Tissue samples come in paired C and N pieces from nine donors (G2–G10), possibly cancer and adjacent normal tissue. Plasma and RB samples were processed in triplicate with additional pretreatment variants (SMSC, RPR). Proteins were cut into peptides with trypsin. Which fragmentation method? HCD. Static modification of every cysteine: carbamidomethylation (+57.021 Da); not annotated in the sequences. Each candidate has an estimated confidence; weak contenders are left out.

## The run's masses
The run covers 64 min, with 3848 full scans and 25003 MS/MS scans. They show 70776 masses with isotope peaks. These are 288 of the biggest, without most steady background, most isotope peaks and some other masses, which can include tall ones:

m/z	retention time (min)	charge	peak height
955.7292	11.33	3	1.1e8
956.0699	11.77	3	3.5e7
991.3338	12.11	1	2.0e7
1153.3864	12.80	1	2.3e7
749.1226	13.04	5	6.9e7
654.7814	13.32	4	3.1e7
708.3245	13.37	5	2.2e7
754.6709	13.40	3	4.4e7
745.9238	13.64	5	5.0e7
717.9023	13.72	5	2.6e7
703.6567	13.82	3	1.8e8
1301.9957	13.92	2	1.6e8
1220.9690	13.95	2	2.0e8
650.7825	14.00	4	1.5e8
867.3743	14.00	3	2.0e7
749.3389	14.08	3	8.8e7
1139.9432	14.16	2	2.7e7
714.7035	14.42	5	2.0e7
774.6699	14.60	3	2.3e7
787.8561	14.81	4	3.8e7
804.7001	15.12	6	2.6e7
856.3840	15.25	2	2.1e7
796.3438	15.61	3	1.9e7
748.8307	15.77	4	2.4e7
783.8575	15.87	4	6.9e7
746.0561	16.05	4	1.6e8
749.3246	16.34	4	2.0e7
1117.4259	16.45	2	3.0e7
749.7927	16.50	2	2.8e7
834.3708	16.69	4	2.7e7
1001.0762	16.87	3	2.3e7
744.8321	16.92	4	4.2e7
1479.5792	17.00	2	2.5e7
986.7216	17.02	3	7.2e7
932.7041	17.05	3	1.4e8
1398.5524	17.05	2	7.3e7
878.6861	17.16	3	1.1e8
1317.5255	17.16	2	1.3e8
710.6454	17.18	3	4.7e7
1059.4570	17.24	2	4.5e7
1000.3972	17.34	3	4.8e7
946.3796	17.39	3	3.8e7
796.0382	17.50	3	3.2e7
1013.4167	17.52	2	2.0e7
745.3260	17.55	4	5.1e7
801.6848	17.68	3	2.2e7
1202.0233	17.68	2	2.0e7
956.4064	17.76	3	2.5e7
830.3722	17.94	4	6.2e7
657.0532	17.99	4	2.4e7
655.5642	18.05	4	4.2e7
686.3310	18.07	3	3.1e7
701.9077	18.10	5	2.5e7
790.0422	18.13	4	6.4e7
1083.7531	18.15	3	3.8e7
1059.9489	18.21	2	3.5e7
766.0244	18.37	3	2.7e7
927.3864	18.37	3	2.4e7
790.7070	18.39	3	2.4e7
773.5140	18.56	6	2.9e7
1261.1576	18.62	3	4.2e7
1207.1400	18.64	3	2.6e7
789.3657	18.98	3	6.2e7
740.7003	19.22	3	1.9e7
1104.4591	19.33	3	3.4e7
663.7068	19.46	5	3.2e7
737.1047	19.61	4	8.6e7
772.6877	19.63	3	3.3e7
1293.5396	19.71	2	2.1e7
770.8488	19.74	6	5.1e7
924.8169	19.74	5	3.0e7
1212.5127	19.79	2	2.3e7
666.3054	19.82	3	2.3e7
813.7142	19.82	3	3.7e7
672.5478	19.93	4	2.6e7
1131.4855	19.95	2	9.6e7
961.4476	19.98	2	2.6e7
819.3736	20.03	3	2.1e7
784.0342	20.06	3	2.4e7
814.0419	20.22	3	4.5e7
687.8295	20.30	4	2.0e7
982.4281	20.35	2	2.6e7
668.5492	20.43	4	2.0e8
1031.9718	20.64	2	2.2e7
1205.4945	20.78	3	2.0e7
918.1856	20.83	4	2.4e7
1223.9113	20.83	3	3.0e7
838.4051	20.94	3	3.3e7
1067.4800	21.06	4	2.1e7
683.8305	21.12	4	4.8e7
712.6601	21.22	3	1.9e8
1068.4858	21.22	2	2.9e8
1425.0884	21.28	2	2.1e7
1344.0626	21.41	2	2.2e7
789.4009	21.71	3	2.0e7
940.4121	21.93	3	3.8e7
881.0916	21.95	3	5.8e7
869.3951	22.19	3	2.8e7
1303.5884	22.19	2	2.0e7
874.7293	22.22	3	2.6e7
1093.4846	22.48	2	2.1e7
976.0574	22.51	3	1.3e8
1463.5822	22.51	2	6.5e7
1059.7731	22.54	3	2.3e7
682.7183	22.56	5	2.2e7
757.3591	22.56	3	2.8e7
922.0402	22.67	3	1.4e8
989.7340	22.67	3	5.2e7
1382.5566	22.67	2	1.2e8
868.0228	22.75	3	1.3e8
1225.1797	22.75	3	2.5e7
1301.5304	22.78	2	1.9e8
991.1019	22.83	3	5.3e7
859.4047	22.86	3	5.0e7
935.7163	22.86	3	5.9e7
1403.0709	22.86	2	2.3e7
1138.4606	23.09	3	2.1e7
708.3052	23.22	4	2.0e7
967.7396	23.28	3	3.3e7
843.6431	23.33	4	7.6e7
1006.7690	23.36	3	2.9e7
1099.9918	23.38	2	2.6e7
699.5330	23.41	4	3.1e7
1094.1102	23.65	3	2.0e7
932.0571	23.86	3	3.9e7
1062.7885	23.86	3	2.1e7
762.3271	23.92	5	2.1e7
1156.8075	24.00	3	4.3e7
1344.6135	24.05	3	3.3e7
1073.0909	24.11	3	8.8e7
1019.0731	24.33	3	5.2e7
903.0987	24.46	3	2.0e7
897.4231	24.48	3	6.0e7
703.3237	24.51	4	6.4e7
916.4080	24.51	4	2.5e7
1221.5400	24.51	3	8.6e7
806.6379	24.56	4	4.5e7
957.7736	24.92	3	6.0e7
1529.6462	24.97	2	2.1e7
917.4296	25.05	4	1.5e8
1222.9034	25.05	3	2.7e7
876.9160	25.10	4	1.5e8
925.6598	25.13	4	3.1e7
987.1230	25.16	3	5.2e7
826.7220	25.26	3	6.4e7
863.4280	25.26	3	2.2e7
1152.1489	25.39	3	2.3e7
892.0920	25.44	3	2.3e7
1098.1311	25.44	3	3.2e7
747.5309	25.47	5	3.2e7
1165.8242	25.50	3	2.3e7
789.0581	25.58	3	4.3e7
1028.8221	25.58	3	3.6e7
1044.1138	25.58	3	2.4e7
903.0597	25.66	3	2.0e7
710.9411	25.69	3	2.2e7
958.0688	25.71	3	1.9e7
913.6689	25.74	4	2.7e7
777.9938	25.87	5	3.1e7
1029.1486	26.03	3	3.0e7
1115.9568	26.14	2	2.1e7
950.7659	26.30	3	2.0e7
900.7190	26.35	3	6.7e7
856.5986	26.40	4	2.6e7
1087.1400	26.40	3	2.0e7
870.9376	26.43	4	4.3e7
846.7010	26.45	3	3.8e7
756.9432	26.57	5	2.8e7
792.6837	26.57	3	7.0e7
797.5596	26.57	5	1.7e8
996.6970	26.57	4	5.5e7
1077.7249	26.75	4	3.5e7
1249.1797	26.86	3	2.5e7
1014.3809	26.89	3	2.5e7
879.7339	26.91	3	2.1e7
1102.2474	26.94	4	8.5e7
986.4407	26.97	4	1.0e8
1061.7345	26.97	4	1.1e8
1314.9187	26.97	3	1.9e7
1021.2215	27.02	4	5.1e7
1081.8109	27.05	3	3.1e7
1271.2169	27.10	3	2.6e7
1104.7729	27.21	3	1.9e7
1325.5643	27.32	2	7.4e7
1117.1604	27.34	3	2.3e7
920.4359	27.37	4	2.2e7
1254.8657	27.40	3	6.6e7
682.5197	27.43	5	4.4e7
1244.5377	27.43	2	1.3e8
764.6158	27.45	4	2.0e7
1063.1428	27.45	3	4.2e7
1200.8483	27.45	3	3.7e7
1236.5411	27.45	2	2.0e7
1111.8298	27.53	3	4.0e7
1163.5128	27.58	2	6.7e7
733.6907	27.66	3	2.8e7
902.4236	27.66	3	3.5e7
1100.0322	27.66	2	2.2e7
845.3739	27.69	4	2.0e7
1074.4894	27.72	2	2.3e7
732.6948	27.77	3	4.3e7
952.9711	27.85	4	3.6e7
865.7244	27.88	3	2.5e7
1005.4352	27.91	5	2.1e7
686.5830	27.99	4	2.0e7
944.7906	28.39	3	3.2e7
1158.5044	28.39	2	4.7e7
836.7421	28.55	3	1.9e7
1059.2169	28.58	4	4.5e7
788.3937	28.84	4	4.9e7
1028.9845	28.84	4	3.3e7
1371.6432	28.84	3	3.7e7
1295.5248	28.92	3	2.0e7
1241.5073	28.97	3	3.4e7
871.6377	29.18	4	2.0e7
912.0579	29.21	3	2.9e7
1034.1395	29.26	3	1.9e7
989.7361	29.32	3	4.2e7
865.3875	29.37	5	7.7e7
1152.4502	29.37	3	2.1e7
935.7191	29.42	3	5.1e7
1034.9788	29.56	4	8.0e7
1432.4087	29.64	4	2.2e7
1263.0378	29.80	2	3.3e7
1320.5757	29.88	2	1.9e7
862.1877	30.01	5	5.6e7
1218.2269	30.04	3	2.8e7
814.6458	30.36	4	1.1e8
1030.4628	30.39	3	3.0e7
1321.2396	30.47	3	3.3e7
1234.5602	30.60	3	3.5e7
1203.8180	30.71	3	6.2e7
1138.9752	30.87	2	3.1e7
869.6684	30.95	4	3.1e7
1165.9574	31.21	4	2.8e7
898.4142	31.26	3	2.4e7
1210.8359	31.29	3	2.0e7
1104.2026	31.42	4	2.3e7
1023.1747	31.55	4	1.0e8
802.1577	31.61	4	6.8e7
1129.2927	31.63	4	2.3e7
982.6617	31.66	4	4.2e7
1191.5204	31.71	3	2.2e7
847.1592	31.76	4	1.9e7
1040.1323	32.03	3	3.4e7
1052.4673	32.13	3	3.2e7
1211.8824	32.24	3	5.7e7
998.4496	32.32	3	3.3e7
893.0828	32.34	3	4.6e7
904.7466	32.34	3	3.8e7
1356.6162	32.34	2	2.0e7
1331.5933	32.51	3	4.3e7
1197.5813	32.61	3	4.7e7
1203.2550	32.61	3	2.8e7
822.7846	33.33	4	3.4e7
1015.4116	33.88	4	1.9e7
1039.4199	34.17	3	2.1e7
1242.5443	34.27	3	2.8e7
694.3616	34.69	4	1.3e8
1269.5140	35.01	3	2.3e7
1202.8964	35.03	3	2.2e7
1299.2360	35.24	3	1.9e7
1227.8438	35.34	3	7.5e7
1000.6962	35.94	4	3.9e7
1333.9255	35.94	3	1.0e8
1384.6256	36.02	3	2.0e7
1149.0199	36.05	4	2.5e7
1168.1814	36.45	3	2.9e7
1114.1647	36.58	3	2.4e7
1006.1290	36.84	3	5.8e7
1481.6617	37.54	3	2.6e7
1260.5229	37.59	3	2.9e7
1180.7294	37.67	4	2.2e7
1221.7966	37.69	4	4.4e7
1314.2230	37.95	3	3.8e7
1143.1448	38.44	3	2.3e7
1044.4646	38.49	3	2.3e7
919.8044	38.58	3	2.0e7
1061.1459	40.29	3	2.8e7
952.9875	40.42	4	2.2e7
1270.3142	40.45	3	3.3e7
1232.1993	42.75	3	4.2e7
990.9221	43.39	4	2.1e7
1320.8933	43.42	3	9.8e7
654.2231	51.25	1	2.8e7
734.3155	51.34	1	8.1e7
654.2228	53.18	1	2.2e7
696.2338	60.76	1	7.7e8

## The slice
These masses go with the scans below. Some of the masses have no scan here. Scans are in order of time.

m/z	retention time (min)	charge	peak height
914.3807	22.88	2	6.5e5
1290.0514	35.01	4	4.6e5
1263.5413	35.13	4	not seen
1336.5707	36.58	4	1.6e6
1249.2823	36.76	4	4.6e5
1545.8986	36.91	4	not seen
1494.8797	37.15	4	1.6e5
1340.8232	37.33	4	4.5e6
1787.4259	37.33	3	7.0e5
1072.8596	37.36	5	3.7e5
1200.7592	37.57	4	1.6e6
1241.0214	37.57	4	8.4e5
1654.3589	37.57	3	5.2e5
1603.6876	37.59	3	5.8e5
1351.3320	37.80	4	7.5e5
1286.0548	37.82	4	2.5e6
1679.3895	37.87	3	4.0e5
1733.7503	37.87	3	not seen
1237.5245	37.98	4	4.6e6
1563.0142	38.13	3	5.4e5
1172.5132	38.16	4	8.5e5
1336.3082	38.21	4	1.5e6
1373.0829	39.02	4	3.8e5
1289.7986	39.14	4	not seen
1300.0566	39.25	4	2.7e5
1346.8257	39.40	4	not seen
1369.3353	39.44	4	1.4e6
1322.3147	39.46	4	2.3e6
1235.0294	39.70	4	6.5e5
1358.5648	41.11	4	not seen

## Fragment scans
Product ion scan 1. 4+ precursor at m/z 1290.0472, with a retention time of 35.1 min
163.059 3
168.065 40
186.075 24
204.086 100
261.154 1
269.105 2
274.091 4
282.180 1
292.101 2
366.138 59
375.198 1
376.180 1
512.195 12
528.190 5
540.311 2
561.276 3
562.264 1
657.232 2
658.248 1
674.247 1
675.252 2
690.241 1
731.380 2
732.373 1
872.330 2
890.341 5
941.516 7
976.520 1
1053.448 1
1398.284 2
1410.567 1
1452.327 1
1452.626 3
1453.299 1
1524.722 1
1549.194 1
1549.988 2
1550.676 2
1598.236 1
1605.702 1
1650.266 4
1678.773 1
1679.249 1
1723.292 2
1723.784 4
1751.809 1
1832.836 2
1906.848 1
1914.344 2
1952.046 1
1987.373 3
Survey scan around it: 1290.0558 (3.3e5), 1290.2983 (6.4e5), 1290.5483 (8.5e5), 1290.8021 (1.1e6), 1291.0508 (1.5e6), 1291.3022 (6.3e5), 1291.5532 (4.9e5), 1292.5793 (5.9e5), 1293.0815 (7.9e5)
Ion assignments: y3 (261.154), y4 (375.198), y5 (561.276), y7 (731.380), y9 (941.516), b2 (269.105), b5 (675.252), b7 (890.341), b11 (1410.567), b7-H2O (872.330), HexNAc-2H2O (168.065), HexNAc-H2O (186.075), HexNAc (204.086), NeuAc-H2O (274.091), NeuAc (292.101), HexHexNAc (366.138), HexHexNAcFuc (512.195), Hex2HexNAc (528.190), HexHexNAcNeuAc (657.232), Y1^2+ (1650.266), Y1+Fuc^2+ (1723.292), int. PIA (282.180), Y1+Fuc^2+ M+1 (1723.784)
Best candidate: MHYDQSQPPYYN(+2059.73)VTAM(+15.99)NVPIAVWNGGK selected as M+1
Estimated confidence: 90%

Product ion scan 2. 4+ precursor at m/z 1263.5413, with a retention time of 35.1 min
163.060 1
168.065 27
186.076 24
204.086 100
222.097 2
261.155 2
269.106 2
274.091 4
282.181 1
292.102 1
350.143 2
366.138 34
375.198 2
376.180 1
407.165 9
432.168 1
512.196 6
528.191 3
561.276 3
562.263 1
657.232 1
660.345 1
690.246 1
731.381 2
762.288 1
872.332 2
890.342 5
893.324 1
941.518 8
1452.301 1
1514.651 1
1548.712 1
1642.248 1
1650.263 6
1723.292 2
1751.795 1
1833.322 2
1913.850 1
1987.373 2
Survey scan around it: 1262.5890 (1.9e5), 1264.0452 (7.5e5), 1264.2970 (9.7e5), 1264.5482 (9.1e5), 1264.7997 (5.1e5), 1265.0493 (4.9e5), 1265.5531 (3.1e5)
Ion assignments: y3 (261.155), y4 (375.198), y5 (561.276), y6 (660.345), y7 (731.381), y9 (941.518), b2 (269.106), b3 (432.168), b6 (762.288), b7 (890.342), b7-H2O (872.332), HexNAc-2H2O (168.065), HexNAc-H2O (186.076), HexNAc (204.086), NeuAc-H2O (274.091), NeuAc (292.102), HexHexNAc (366.138), Hex2HexNAc (528.191), HexHexNAcNeuAc (657.232), Y0^2+ (1548.712), Y1^2+ (1650.263), Y2^2+ (1751.795), Y4^2+ (1913.850), int. PIA (282.181)
Best candidate: MHYDQSQPPYYNVTAM(+15.99)NVPIAVWNGGK with an N-glycan of about 1955 Da, composition not settled
Estimated confidence: 90%

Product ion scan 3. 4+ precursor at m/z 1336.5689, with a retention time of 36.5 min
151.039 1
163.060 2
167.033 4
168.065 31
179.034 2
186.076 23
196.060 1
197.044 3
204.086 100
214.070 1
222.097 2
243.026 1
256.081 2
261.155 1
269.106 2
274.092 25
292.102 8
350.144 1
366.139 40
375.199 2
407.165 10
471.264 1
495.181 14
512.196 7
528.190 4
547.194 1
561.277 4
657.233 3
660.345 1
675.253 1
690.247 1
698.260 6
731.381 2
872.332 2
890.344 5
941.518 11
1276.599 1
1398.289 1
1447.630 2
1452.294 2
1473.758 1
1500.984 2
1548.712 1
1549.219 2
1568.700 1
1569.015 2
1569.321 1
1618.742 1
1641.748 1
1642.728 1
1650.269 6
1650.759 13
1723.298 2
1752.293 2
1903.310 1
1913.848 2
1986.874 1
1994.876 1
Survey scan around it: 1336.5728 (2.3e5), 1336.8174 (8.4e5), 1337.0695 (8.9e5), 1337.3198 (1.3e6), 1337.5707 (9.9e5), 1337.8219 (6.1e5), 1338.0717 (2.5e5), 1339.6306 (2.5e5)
Ion assignments: y3 (261.155), y4 (375.199), y5 (561.277), y6 (660.345), y7 (731.381), y9 (941.518), y9^2+ (471.264), y14 (1473.758), b2 (269.106), b4 (547.194), b5 (675.253), b7 (890.344), b7-H2O (872.332), HexNAc-2H2O (168.065), HexNAc-H2O (186.076), HexNAc (204.086), NeuAc-H2O (274.092), NeuAc (292.102), HexHexNAc (366.139), HexHexNAcFuc (512.196), Hex2HexNAc (528.190), HexHexNAcNeuAc (657.233), Y0^2+ (1548.712), Y1^2+ (1650.269), Y1+Fuc^2+ (1723.298), Y4^2+ (1913.848), Y5^2+ (1994.876), Y0^2+ M+1 (1549.219), Y1^2+ M+1 (1650.759)
Best candidate: MHYDQSQPPYYNVTAM(+15.99)NVPIAVWNGGK, glycosylated (about 2247 Da of glycan, composition uncertain)
Estimated confidence: 90%

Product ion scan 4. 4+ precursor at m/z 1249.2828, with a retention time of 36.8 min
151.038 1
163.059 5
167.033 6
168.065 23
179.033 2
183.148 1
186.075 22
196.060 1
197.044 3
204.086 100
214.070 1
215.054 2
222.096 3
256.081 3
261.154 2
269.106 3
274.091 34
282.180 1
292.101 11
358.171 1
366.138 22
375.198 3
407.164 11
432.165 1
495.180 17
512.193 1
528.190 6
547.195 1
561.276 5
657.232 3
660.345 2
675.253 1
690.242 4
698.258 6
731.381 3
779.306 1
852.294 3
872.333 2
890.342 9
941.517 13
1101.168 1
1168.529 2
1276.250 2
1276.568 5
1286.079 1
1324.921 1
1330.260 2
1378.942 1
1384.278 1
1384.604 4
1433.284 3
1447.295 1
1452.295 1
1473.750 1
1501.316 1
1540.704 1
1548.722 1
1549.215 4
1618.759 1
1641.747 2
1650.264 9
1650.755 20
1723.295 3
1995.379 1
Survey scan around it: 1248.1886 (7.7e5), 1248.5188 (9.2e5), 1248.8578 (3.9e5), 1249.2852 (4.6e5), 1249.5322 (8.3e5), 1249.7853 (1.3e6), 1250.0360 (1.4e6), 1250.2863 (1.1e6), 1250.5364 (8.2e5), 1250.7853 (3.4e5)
Ion assignments: y3 (261.154), y4 (375.198), y5 (561.276), y6 (660.345), y7 (731.381), y9 (941.517), y14 (1473.750), b2 (269.106), b3 (432.165), b4 (547.195), b5 (675.253), b7 (890.342), y4-NH3 (358.171), b7-H2O (872.333), HexNAc-2H2O (168.065), HexNAc-H2O (186.075), HexNAc (204.086), NeuAc-H2O (274.091), NeuAc (292.101), HexHexNAc (366.138), HexHexNAcFuc (512.193), Hex2HexNAc (528.190), HexHexNAcNeuAc (657.232), Y5^3+ (1330.260), Y0^2+ (1548.722), Y1^2+ (1650.264), Y1+Fuc^2+ (1723.295), int. PIA (282.180), Y0^2+ M+1 (1549.215), Y1^2+ M+1 (1650.755)
Best candidate: MHYDQSQPPYYN(+1897.68)VTAM(+15.99)NVPIAVWNGGK
Estimated confidence: 90%

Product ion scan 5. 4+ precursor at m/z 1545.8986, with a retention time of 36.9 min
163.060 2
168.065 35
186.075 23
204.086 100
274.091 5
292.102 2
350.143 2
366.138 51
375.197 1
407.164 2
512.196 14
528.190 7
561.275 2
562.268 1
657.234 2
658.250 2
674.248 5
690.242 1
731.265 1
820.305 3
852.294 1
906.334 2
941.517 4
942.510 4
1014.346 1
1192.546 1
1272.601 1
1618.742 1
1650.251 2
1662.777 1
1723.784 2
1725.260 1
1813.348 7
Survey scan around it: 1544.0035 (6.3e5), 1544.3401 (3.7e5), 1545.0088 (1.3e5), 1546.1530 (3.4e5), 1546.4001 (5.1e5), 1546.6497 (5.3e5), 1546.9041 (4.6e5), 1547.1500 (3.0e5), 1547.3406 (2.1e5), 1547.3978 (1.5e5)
Ion assignments: none
Best candidate: none found

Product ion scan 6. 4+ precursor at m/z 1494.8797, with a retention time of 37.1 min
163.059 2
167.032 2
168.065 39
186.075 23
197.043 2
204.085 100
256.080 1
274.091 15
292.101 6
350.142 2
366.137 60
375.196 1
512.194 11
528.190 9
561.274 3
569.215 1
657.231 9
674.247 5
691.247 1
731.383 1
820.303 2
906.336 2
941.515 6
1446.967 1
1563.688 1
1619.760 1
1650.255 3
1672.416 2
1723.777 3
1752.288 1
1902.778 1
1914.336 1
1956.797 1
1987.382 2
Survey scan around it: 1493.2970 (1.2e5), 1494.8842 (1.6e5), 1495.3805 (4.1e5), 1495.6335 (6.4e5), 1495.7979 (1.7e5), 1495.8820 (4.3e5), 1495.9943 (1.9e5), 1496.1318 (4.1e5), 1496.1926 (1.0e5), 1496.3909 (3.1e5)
Ion assignments: none
Best candidate: no reliable match

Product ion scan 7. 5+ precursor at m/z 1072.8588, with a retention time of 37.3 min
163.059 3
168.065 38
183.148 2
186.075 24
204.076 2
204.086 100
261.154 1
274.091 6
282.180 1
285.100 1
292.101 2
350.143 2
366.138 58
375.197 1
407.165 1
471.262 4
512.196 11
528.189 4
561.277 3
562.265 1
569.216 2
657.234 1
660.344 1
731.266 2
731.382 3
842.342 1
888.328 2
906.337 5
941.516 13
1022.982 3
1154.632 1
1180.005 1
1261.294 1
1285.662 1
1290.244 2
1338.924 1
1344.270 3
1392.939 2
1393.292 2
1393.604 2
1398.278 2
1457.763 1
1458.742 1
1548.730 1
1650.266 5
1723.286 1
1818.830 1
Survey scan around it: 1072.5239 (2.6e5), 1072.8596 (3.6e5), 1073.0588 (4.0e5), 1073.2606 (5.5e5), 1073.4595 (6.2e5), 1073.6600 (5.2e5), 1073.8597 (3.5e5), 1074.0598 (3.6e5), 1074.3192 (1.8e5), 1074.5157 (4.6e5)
Ion assignments: y3 (261.154), y4 (375.197), y5 (561.277), y6 (660.344), y7 (731.382), y9 (941.516), y9^2+ (471.262), y11 (1154.632), y12 (1285.662), y14 (1457.763), b2 (285.100), b7 (906.337), b7-CH4SO (842.342), b7-H2O (888.328), HexNAc-2H2O (168.065), HexNAc-H2O (186.075), HexNAc (204.086), NeuAc-H2O (274.091), NeuAc (292.101), HexHexNAc (366.138), HexHexNAcFuc (512.196), Hex2HexNAc (528.189), HexHexNAcNeuAc (657.234), Y1^2+ (1650.266), Y1+Fuc^2+ (1723.286), int. PIA (282.180)
Best candidate: M(+15.99)HYDQSQPPYYN(+2262.81)VTAMNVPIAVWNGGK selected as M+1
Estimated confidence: 90%

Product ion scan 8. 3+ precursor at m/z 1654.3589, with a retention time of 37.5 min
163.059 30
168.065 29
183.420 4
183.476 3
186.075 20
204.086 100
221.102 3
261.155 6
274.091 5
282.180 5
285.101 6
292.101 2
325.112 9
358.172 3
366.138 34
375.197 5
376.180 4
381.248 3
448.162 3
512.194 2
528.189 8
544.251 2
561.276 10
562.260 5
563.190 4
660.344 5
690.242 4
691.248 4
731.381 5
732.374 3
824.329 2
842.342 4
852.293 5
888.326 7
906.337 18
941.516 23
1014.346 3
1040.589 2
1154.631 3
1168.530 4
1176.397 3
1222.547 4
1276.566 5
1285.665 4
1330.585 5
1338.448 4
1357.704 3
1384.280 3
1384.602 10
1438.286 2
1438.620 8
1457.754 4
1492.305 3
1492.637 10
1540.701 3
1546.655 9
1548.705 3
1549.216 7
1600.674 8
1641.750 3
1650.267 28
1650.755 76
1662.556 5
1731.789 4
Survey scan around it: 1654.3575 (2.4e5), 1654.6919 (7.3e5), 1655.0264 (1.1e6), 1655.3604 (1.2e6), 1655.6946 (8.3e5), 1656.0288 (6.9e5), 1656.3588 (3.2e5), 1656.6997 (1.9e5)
Ion assignments: y3 (261.155), y4 (375.197), y5 (561.276), y6 (660.344), y7 (731.381), y9 (941.516), y10 (1040.589), y11 (1154.631), y12 (1285.665), y14 (1457.754), b2 (285.101), b3 (448.162), b4 (563.190), b5 (691.248), b7 (906.337), y4-NH3 (358.172), y5-NH3 (544.251), b2-CH4SO (221.102), b7-CH4SO (842.342), b7-H2O (888.326), HexNAc-2H2O (168.065), HexNAc-H2O (186.075), HexNAc (204.086), HexHexNAc (366.138), Hex2HexNAc (528.189), Y0^2+ (1548.705), Y1^2+ (1650.267), int. PIA (282.180), int. VPIA (381.248), Y0^2+ M+1 (1549.216), Y1^2+ M+1 (1650.755)
Best candidate: M(+15.99)HYDQSQPPYYNVTAMNVPIAVWNGGK, glycosylated (about 1865 Da of glycan, composition uncertain)
Estimated confidence: 90%

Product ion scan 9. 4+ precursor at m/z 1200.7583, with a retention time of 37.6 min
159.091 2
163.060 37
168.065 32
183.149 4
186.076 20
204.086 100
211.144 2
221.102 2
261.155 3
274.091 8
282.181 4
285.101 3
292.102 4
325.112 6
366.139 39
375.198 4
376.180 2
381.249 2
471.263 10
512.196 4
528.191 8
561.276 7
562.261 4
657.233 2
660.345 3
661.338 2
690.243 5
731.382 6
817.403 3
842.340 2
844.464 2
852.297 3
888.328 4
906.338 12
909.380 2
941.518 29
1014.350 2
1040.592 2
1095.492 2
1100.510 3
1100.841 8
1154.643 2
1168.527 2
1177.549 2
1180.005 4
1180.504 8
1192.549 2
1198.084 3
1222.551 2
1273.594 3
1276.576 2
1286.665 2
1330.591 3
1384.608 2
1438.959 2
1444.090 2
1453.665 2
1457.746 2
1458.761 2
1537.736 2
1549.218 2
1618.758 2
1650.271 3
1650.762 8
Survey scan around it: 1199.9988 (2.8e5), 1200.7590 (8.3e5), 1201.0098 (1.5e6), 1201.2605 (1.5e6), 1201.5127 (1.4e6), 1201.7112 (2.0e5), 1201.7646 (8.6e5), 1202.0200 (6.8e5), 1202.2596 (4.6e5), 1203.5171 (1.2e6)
Ion assignments: none
Best candidate: unassigned

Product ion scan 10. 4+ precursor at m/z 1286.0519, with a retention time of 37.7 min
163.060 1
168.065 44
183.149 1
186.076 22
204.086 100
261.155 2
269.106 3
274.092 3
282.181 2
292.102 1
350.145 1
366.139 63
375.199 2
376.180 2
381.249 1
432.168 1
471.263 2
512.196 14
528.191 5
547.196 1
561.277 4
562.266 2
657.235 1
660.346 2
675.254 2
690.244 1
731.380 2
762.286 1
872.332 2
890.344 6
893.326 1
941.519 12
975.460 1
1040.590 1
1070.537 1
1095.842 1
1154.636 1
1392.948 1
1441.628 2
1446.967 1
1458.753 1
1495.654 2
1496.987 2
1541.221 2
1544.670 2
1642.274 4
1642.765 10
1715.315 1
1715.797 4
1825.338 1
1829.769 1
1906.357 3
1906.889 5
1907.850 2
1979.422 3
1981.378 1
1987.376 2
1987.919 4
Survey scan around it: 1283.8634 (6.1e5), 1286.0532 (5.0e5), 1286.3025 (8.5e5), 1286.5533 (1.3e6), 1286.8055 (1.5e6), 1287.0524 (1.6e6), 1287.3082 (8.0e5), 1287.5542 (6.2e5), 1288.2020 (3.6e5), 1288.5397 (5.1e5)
Ion assignments: none
Best candidate: none found

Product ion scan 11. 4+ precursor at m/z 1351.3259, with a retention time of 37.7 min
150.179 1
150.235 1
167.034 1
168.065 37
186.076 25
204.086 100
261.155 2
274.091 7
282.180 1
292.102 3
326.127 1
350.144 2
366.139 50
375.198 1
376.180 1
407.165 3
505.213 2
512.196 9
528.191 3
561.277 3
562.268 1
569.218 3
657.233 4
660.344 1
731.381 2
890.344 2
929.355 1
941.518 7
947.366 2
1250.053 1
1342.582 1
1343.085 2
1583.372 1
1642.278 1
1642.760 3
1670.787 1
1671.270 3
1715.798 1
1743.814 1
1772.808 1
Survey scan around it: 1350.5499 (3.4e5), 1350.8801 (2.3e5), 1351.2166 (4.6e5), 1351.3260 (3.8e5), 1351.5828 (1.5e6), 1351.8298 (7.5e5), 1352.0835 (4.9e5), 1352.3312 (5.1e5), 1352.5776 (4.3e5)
Ion assignments: none
Best candidate: unassigned

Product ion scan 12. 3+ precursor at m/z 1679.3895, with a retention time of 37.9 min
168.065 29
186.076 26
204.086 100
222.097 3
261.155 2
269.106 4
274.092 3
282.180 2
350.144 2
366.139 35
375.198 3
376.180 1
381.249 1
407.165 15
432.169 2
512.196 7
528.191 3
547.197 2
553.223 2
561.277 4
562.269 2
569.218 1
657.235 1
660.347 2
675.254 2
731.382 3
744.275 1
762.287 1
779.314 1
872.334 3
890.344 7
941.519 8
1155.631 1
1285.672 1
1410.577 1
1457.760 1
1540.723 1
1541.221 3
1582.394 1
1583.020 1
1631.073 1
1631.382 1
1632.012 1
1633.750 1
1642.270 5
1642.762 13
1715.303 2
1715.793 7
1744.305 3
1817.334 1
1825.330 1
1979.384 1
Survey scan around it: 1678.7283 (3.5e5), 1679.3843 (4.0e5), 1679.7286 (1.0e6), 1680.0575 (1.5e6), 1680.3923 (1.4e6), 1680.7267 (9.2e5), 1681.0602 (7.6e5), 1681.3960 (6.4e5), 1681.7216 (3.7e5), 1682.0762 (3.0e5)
Ion assignments: y3 (261.155), y4 (375.198), y5 (561.277), y6 (660.347), y7 (731.382), y9 (941.519), y12 (1285.672), y14 (1457.760), b2 (269.106), b3 (432.169), b4 (547.197), b5 (675.254), b6 (762.287), b7 (890.344), b11 (1410.577), b6-H2O (744.275), b7-H2O (872.334), HexNAc-2H2O (168.065), HexNAc-H2O (186.076), HexNAc (204.086), HexHexNAc (366.139), HexHexNAcFuc (512.196), Hex2HexNAc (528.191), Y0^2+ (1540.723), Y1^2+ (1642.270), Y1+Fuc^2+ (1715.303), int. PIA (282.180), int. VPIA (381.249), Y0^2+ M+1 (1541.221), Y1^2+ M+1 (1642.762), Y1+Fuc^2+ M+1 (1715.793)
Best candidate: MHYDQSQPPYYNVTAMNVPIAVWNGGK carrying about 1956 Da of N-glycan of unsettled composition
Estimated confidence: 90%

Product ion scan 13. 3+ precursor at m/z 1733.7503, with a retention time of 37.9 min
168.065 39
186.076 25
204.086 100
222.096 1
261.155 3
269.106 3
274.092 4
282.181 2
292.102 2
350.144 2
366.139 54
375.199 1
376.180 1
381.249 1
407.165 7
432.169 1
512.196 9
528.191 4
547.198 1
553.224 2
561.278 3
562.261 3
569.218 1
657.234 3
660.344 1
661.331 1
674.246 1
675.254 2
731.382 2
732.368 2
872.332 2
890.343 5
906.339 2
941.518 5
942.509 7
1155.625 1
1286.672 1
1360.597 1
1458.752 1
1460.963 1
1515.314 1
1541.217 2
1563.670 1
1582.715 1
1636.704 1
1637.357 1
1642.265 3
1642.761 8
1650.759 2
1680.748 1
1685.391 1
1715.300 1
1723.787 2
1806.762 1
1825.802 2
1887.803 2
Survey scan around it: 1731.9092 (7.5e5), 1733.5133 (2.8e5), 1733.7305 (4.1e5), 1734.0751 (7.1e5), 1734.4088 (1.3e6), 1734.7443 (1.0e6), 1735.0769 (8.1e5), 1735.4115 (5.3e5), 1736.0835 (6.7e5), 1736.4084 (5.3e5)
Ion assignments: y3 (261.155), y4 (375.199), y5 (561.278), y6 (660.344), y7 (731.382), y9 (941.518), b2 (269.106), b3 (432.169), b4 (547.198), b5 (675.254), b7 (890.343), b7-H2O (872.332), HexNAc-2H2O (168.065), HexNAc-H2O (186.076), HexNAc (204.086), HexHexNAc (366.139), HexHexNAcFuc (512.196), Hex2HexNAc (528.191), Y1^2+ (1642.265), Y1+Fuc^2+ (1715.300), int. PIA (282.181), int. VPIA (381.249), Y1^2+ M+1 (1642.761)
Best candidate: MHYDQSQPPYYNVTAMNVPIAVWNGGK, glycosylated (about 2118 Da of glycan, composition uncertain), taking the precursor as the M+1 isotope peak
Estimated confidence: 90%

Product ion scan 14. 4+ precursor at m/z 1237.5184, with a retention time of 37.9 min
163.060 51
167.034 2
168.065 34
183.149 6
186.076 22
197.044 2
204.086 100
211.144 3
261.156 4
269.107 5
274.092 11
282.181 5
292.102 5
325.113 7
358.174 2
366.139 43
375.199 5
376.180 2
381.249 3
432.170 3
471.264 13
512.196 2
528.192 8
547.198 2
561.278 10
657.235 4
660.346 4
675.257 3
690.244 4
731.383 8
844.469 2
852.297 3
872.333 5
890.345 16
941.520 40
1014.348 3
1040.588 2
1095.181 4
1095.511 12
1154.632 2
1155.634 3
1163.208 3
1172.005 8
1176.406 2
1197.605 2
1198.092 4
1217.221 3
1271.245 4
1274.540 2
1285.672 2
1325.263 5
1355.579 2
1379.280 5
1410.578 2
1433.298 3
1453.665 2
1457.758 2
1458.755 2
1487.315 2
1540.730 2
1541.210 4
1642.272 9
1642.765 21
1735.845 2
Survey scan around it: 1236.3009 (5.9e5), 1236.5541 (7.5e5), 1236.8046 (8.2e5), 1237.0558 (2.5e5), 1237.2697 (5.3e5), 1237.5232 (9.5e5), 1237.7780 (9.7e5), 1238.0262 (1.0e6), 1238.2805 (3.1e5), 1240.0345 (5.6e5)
Ion assignments: y3 (261.156), y4 (375.199), y5 (561.278), y6 (660.346), y7 (731.383), y8 (844.469), y9 (941.520), y9^2+ (471.264), y10 (1040.588), y11 (1154.632), y12 (1285.672), y14 (1457.758), b2 (269.107), b3 (432.170), b4 (547.198), b5 (675.257), b7 (890.345), b11 (1410.578), y4-NH3 (358.174), b7-H2O (872.333), HexNAc-2H2O (168.065), HexNAc-H2O (186.076), HexNAc (204.086), HexHexNAc (366.139), Hex2HexNAc (528.192), Y1^3+ (1095.181), Y0^2+ (1540.730), Y1^2+ (1642.272), int. PI-CO (183.149), int. PI (211.144), int. PIA (282.181), int. VPIA (381.249), Y1^3+ M+1 (1095.511), y11 M+1 (1155.634), y14 M+1 (1458.755), Y1^2+ M+1 (1642.765)
Best candidate: MHYDQSQPPYYNVTAMNVPIAVWNGGK, glycosylated (about 1865 Da of glycan, composition uncertain), taking the precursor as the M+2 isotope peak
Estimated confidence: 90%

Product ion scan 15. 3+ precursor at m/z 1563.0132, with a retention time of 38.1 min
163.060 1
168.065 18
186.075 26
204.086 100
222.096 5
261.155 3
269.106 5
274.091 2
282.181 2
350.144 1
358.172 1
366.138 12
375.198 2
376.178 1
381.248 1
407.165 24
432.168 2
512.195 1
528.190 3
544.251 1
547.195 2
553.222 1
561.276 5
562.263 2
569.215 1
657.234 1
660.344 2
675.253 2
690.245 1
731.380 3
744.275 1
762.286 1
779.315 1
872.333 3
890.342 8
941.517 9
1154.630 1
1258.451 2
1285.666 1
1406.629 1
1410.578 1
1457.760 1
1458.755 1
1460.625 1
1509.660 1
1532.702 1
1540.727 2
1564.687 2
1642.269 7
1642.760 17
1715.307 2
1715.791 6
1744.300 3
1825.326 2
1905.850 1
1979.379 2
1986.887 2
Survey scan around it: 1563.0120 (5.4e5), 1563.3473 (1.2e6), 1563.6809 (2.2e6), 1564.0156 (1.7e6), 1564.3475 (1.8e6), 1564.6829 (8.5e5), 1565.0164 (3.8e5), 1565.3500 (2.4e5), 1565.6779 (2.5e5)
Ion assignments: y3 (261.155), y4 (375.198), y5 (561.276), y6 (660.344), y7 (731.380), y9 (941.517), y11 (1154.630), y12 (1285.666), y14 (1457.760), b2 (269.106), b3 (432.168), b4 (547.195), b5 (675.253), b6 (762.286), b7 (890.342), b11 (1410.578), y4-NH3 (358.172), y5-NH3 (544.251), b6-H2O (744.275), b7-H2O (872.333), HexNAc-2H2O (168.065), HexNAc-H2O (186.075), HexNAc (204.086), HexHexNAc (366.138), HexHexNAcFuc (512.195), Hex2HexNAc (528.190), Y0^2+ (1540.727), Y1^2+ (1642.269), Y4^2+ (1905.850), Y5^2+ (1986.887), int. PIA (282.181), int. VPIA (381.248), y14 M+1 (1458.755), Y1^2+ M+1 (1642.760)
Best candidate: MHYDQSQPPYYN(+1606.59)VTAMNVPIAVWNGGK
Estimated confidence: 90%

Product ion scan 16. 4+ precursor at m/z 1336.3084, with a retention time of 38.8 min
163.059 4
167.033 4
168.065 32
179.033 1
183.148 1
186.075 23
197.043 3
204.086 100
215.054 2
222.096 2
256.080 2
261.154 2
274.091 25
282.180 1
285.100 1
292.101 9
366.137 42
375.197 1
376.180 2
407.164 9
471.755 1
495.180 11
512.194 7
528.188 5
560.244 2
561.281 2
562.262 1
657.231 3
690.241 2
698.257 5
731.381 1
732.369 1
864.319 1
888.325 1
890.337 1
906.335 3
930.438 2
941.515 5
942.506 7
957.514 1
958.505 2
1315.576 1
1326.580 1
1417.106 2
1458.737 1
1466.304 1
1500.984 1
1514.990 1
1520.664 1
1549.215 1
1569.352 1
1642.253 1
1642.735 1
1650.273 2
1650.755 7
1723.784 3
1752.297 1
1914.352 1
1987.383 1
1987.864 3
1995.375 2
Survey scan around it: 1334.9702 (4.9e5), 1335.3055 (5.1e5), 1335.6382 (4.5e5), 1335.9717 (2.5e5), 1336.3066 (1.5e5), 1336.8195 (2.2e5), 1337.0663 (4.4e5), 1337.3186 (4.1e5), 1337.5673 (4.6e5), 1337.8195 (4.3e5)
Ion assignments: none
Best candidate: unassigned

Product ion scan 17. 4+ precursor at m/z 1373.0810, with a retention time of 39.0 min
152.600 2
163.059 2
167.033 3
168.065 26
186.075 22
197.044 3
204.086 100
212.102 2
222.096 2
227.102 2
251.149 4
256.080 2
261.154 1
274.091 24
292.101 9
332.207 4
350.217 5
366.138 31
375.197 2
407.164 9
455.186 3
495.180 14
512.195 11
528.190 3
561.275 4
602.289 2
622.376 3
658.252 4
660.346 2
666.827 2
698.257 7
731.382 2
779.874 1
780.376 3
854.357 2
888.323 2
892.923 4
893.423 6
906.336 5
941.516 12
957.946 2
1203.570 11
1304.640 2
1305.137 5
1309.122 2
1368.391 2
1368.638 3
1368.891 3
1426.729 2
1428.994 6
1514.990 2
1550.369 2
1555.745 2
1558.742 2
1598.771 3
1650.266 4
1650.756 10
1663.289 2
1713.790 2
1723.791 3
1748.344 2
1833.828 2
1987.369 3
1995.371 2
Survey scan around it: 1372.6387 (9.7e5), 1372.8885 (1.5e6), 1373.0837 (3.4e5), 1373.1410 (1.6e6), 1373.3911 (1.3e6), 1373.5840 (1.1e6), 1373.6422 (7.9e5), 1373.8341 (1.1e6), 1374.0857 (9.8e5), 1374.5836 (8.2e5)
Ion assignments: none
Best candidate: not identified

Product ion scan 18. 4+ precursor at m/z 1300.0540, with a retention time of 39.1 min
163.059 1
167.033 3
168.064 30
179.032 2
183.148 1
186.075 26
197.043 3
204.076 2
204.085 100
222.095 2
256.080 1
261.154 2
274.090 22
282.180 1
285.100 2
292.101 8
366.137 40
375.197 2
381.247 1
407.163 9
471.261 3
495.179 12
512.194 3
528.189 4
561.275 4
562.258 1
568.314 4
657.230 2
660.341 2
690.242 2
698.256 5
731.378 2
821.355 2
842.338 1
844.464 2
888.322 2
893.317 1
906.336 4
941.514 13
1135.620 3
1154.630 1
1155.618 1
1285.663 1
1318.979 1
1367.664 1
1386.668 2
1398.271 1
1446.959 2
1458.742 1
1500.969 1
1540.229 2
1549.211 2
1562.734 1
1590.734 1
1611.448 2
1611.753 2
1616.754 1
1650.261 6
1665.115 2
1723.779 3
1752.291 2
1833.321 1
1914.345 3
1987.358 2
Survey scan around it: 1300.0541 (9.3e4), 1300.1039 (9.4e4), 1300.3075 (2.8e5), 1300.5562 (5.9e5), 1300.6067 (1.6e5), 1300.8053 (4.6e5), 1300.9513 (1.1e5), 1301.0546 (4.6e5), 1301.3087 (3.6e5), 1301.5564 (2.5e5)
Ion assignments: none
Best candidate: unidentified

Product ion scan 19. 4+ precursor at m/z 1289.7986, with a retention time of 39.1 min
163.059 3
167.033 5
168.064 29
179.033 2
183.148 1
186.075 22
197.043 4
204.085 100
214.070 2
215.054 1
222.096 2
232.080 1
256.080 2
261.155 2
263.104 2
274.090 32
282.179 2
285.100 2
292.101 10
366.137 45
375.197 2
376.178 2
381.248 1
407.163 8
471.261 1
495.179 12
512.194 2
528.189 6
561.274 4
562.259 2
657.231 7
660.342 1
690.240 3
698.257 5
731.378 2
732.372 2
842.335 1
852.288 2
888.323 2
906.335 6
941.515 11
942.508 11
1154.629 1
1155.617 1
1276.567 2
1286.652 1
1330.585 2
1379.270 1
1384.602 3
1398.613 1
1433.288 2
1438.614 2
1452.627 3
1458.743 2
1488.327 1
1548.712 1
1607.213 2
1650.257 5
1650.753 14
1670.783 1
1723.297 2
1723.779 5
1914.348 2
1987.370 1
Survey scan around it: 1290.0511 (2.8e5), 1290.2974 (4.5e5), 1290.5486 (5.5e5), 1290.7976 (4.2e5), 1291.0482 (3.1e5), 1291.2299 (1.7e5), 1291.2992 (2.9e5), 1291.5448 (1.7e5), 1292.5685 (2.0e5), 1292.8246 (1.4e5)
Ion assignments: y3 (261.155), y4 (375.197), y5 (561.274), y6 (660.342), y7 (731.378), y9 (941.515), y9^2+ (471.261), y11 (1154.629), b2 (285.100), b7 (906.335), b7-CH4SO (842.335), b7-H2O (888.323), HexNAc-2H2O (168.064), HexNAc-H2O (186.075), HexNAc (204.085), NeuAc-H2O (274.090), NeuAc (292.101), HexHexNAc (366.137), HexHexNAcFuc (512.194), Hex2HexNAc (528.189), HexHexNAcNeuAc (657.231), Y0^2+ (1548.712), Y1^2+ (1650.257), int. PIA (282.179), int. VPIA (381.248), Y1^2+ M+1 (1650.753)
Best candidate: M(+15.99)HYDQSQPPYYN(+2059.73)VTAMNVPIAVWNGGK
Estimated confidence: 90%

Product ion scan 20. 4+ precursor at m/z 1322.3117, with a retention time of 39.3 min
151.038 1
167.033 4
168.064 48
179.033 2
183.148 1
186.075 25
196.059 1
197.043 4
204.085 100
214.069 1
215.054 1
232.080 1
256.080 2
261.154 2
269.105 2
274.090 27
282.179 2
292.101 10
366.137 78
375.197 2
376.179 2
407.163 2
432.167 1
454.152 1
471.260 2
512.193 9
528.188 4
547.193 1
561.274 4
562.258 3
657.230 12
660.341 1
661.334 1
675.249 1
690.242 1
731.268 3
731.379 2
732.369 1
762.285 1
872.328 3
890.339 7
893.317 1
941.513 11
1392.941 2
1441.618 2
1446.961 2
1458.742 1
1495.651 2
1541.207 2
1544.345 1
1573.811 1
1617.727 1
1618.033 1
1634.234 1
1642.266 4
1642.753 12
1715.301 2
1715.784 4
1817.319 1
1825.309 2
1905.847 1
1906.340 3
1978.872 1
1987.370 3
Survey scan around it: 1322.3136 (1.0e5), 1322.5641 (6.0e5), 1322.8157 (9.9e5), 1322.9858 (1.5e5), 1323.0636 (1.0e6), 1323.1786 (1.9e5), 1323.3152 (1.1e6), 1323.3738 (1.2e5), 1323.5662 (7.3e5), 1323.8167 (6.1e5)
Ion assignments: none
Best candidate: no peptide assigned

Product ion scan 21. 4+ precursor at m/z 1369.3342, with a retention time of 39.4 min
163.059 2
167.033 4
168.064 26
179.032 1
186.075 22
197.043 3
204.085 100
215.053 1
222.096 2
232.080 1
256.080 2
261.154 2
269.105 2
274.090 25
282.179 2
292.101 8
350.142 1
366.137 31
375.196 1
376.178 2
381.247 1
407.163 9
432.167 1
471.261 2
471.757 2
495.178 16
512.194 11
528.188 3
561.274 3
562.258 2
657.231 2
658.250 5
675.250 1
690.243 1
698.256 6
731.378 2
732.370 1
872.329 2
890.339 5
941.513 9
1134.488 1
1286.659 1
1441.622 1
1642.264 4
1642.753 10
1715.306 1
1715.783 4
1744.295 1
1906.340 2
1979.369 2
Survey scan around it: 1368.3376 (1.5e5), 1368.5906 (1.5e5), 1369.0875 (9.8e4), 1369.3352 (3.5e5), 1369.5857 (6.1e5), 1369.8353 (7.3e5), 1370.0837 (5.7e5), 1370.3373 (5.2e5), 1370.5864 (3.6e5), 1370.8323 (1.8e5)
Ion assignments: none
Best candidate: no confident match

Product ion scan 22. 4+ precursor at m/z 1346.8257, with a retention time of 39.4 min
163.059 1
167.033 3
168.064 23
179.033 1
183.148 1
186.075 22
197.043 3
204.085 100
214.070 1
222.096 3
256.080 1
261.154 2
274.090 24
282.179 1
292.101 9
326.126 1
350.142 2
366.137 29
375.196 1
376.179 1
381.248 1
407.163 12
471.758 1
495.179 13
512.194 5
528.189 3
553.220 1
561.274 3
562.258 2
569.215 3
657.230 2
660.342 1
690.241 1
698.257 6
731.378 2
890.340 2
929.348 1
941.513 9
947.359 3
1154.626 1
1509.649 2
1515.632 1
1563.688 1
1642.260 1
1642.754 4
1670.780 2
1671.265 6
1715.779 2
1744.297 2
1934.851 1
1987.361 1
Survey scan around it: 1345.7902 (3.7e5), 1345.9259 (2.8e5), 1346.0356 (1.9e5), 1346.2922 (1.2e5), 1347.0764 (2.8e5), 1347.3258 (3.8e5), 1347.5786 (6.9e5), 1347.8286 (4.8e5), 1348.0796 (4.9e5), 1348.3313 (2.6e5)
Ion assignments: none
Best candidate: unidentified

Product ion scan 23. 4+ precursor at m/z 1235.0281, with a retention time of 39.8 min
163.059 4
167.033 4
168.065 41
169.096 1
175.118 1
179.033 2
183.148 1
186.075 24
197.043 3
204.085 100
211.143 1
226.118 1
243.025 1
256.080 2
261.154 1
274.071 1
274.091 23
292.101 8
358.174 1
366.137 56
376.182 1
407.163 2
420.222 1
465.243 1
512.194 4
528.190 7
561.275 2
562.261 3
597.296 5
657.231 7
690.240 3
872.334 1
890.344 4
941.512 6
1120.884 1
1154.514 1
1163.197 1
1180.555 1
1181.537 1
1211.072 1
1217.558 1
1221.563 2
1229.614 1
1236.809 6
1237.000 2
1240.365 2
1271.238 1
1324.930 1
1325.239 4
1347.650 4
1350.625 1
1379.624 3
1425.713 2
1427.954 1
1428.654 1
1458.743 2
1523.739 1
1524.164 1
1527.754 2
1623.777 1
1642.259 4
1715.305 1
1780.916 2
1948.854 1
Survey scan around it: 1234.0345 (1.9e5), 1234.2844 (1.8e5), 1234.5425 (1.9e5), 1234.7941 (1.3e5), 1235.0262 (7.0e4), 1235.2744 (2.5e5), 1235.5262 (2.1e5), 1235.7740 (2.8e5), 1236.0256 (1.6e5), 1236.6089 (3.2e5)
Ion assignments: none
Best candidate: no reliable match

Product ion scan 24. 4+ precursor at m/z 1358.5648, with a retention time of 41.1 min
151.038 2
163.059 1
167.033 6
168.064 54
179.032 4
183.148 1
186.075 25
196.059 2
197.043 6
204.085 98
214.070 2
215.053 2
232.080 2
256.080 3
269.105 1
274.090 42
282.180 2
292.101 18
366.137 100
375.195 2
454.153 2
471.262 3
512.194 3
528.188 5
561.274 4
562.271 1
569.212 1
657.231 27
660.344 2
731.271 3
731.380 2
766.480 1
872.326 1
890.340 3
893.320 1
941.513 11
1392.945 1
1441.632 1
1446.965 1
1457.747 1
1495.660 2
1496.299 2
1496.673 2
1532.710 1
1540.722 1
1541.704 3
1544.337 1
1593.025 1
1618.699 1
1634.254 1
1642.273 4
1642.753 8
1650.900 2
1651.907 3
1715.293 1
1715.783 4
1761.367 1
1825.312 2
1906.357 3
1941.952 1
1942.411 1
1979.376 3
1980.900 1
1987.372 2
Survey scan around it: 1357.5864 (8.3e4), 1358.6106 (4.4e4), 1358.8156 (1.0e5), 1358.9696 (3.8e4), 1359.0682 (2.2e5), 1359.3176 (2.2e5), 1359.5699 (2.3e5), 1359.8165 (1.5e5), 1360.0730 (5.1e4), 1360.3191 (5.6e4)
Ion assignments: y4 (375.195), y5 (561.274), y6 (660.344), y7 (731.380), y9 (941.513), y9^2+ (471.262), y14 (1457.747), b2 (269.105), b7 (890.340), b7-H2O (872.326), HexNAc-2H2O (168.064), HexNAc-H2O (186.075), HexNAc (204.085), NeuAc-H2O (274.090), NeuAc (292.101), HexHexNAc (366.137), HexHexNAcFuc (512.194), Hex2HexNAc (528.188), HexHexNAcNeuAc (657.231), Y0^2+ (1540.722), Y1+Fuc^2+ (1715.293), int. PIA (282.180), Y1+Fuc^2+ M+1 (1715.783)
Best candidate: MHYDQSQPPYYN(+2350.83)VTAMNVPIAVWNGGK
Estimated confidence: 90%

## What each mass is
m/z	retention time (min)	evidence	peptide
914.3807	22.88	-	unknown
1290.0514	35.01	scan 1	MHYDQSQPPYYN(+2059.73)VTAM(+15.99)NVPIAVWNGGK selected as M+1
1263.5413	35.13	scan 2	MHYDQSQPPYYNVTAM(+15.99)NVPIAVWNGGK with an N-glycan of about 1955 Da, composition not settled
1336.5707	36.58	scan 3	MHYDQSQPPYYNVTAM(+15.99)NVPIAVWNGGK plus an N-glycan near 2247 Da; its composition is open
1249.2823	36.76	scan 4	MHYDQSQPPYYN(+1897.68)VTAM(+15.99)NVPIAVWNGGK
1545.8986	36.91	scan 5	unknown
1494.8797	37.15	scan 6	unknown
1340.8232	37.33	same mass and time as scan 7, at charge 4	M(+15.99)HYDQSQPPYYN(+2262.81)VTAMNVPIAVWNGGK selected as M+1
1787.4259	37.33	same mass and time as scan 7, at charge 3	M(+15.99)HYDQSQPPYYN(+2262.81)VTAMNVPIAVWNGGK selected as M+1
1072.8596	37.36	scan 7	M(+15.99)HYDQSQPPYYN(+2262.81)VTAMNVPIAVWNGGK selected as M+1
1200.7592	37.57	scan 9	unknown
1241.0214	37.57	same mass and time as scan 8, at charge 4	M(+15.99)HYDQSQPPYYNVTAMNVPIAVWNGGK carrying about 1865 Da of N-glycan of unsettled composition
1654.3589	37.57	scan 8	M(+15.99)HYDQSQPPYYNVTAMNVPIAVWNGGK, glycosylated (about 1865 Da of glycan, composition uncertain)
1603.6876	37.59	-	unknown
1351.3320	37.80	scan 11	unknown
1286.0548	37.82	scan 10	unknown
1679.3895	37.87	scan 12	MHYDQSQPPYYNVTAMNVPIAVWNGGK carrying about 1956 Da of N-glycan of unsettled composition
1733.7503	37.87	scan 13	MHYDQSQPPYYNVTAMNVPIAVWNGGK carrying about 2118 Da of N-glycan of unsettled composition, taking the precursor as the M+1 isotope peak
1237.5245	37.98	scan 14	MHYDQSQPPYYNVTAMNVPIAVWNGGK with an N-glycan of about 1865 Da, composition not settled, taking the precursor as the M+2 isotope peak
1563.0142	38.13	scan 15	MHYDQSQPPYYN(+1606.59)VTAMNVPIAVWNGGK
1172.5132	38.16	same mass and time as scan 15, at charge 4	MHYDQSQPPYYN(+1606.59)VTAMNVPIAVWNGGK
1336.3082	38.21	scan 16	unknown
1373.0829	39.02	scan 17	unknown
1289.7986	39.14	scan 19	M(+15.99)HYDQSQPPYYN(+2059.73)VTAMNVPIAVWNGGK
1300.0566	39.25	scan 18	unknown
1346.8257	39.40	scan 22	unknown
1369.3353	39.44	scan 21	unknown
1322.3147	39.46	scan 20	unknown
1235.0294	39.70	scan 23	unknown
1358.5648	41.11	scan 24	MHYDQSQPPYYN(+2350.83)VTAMNVPIAVWNGGK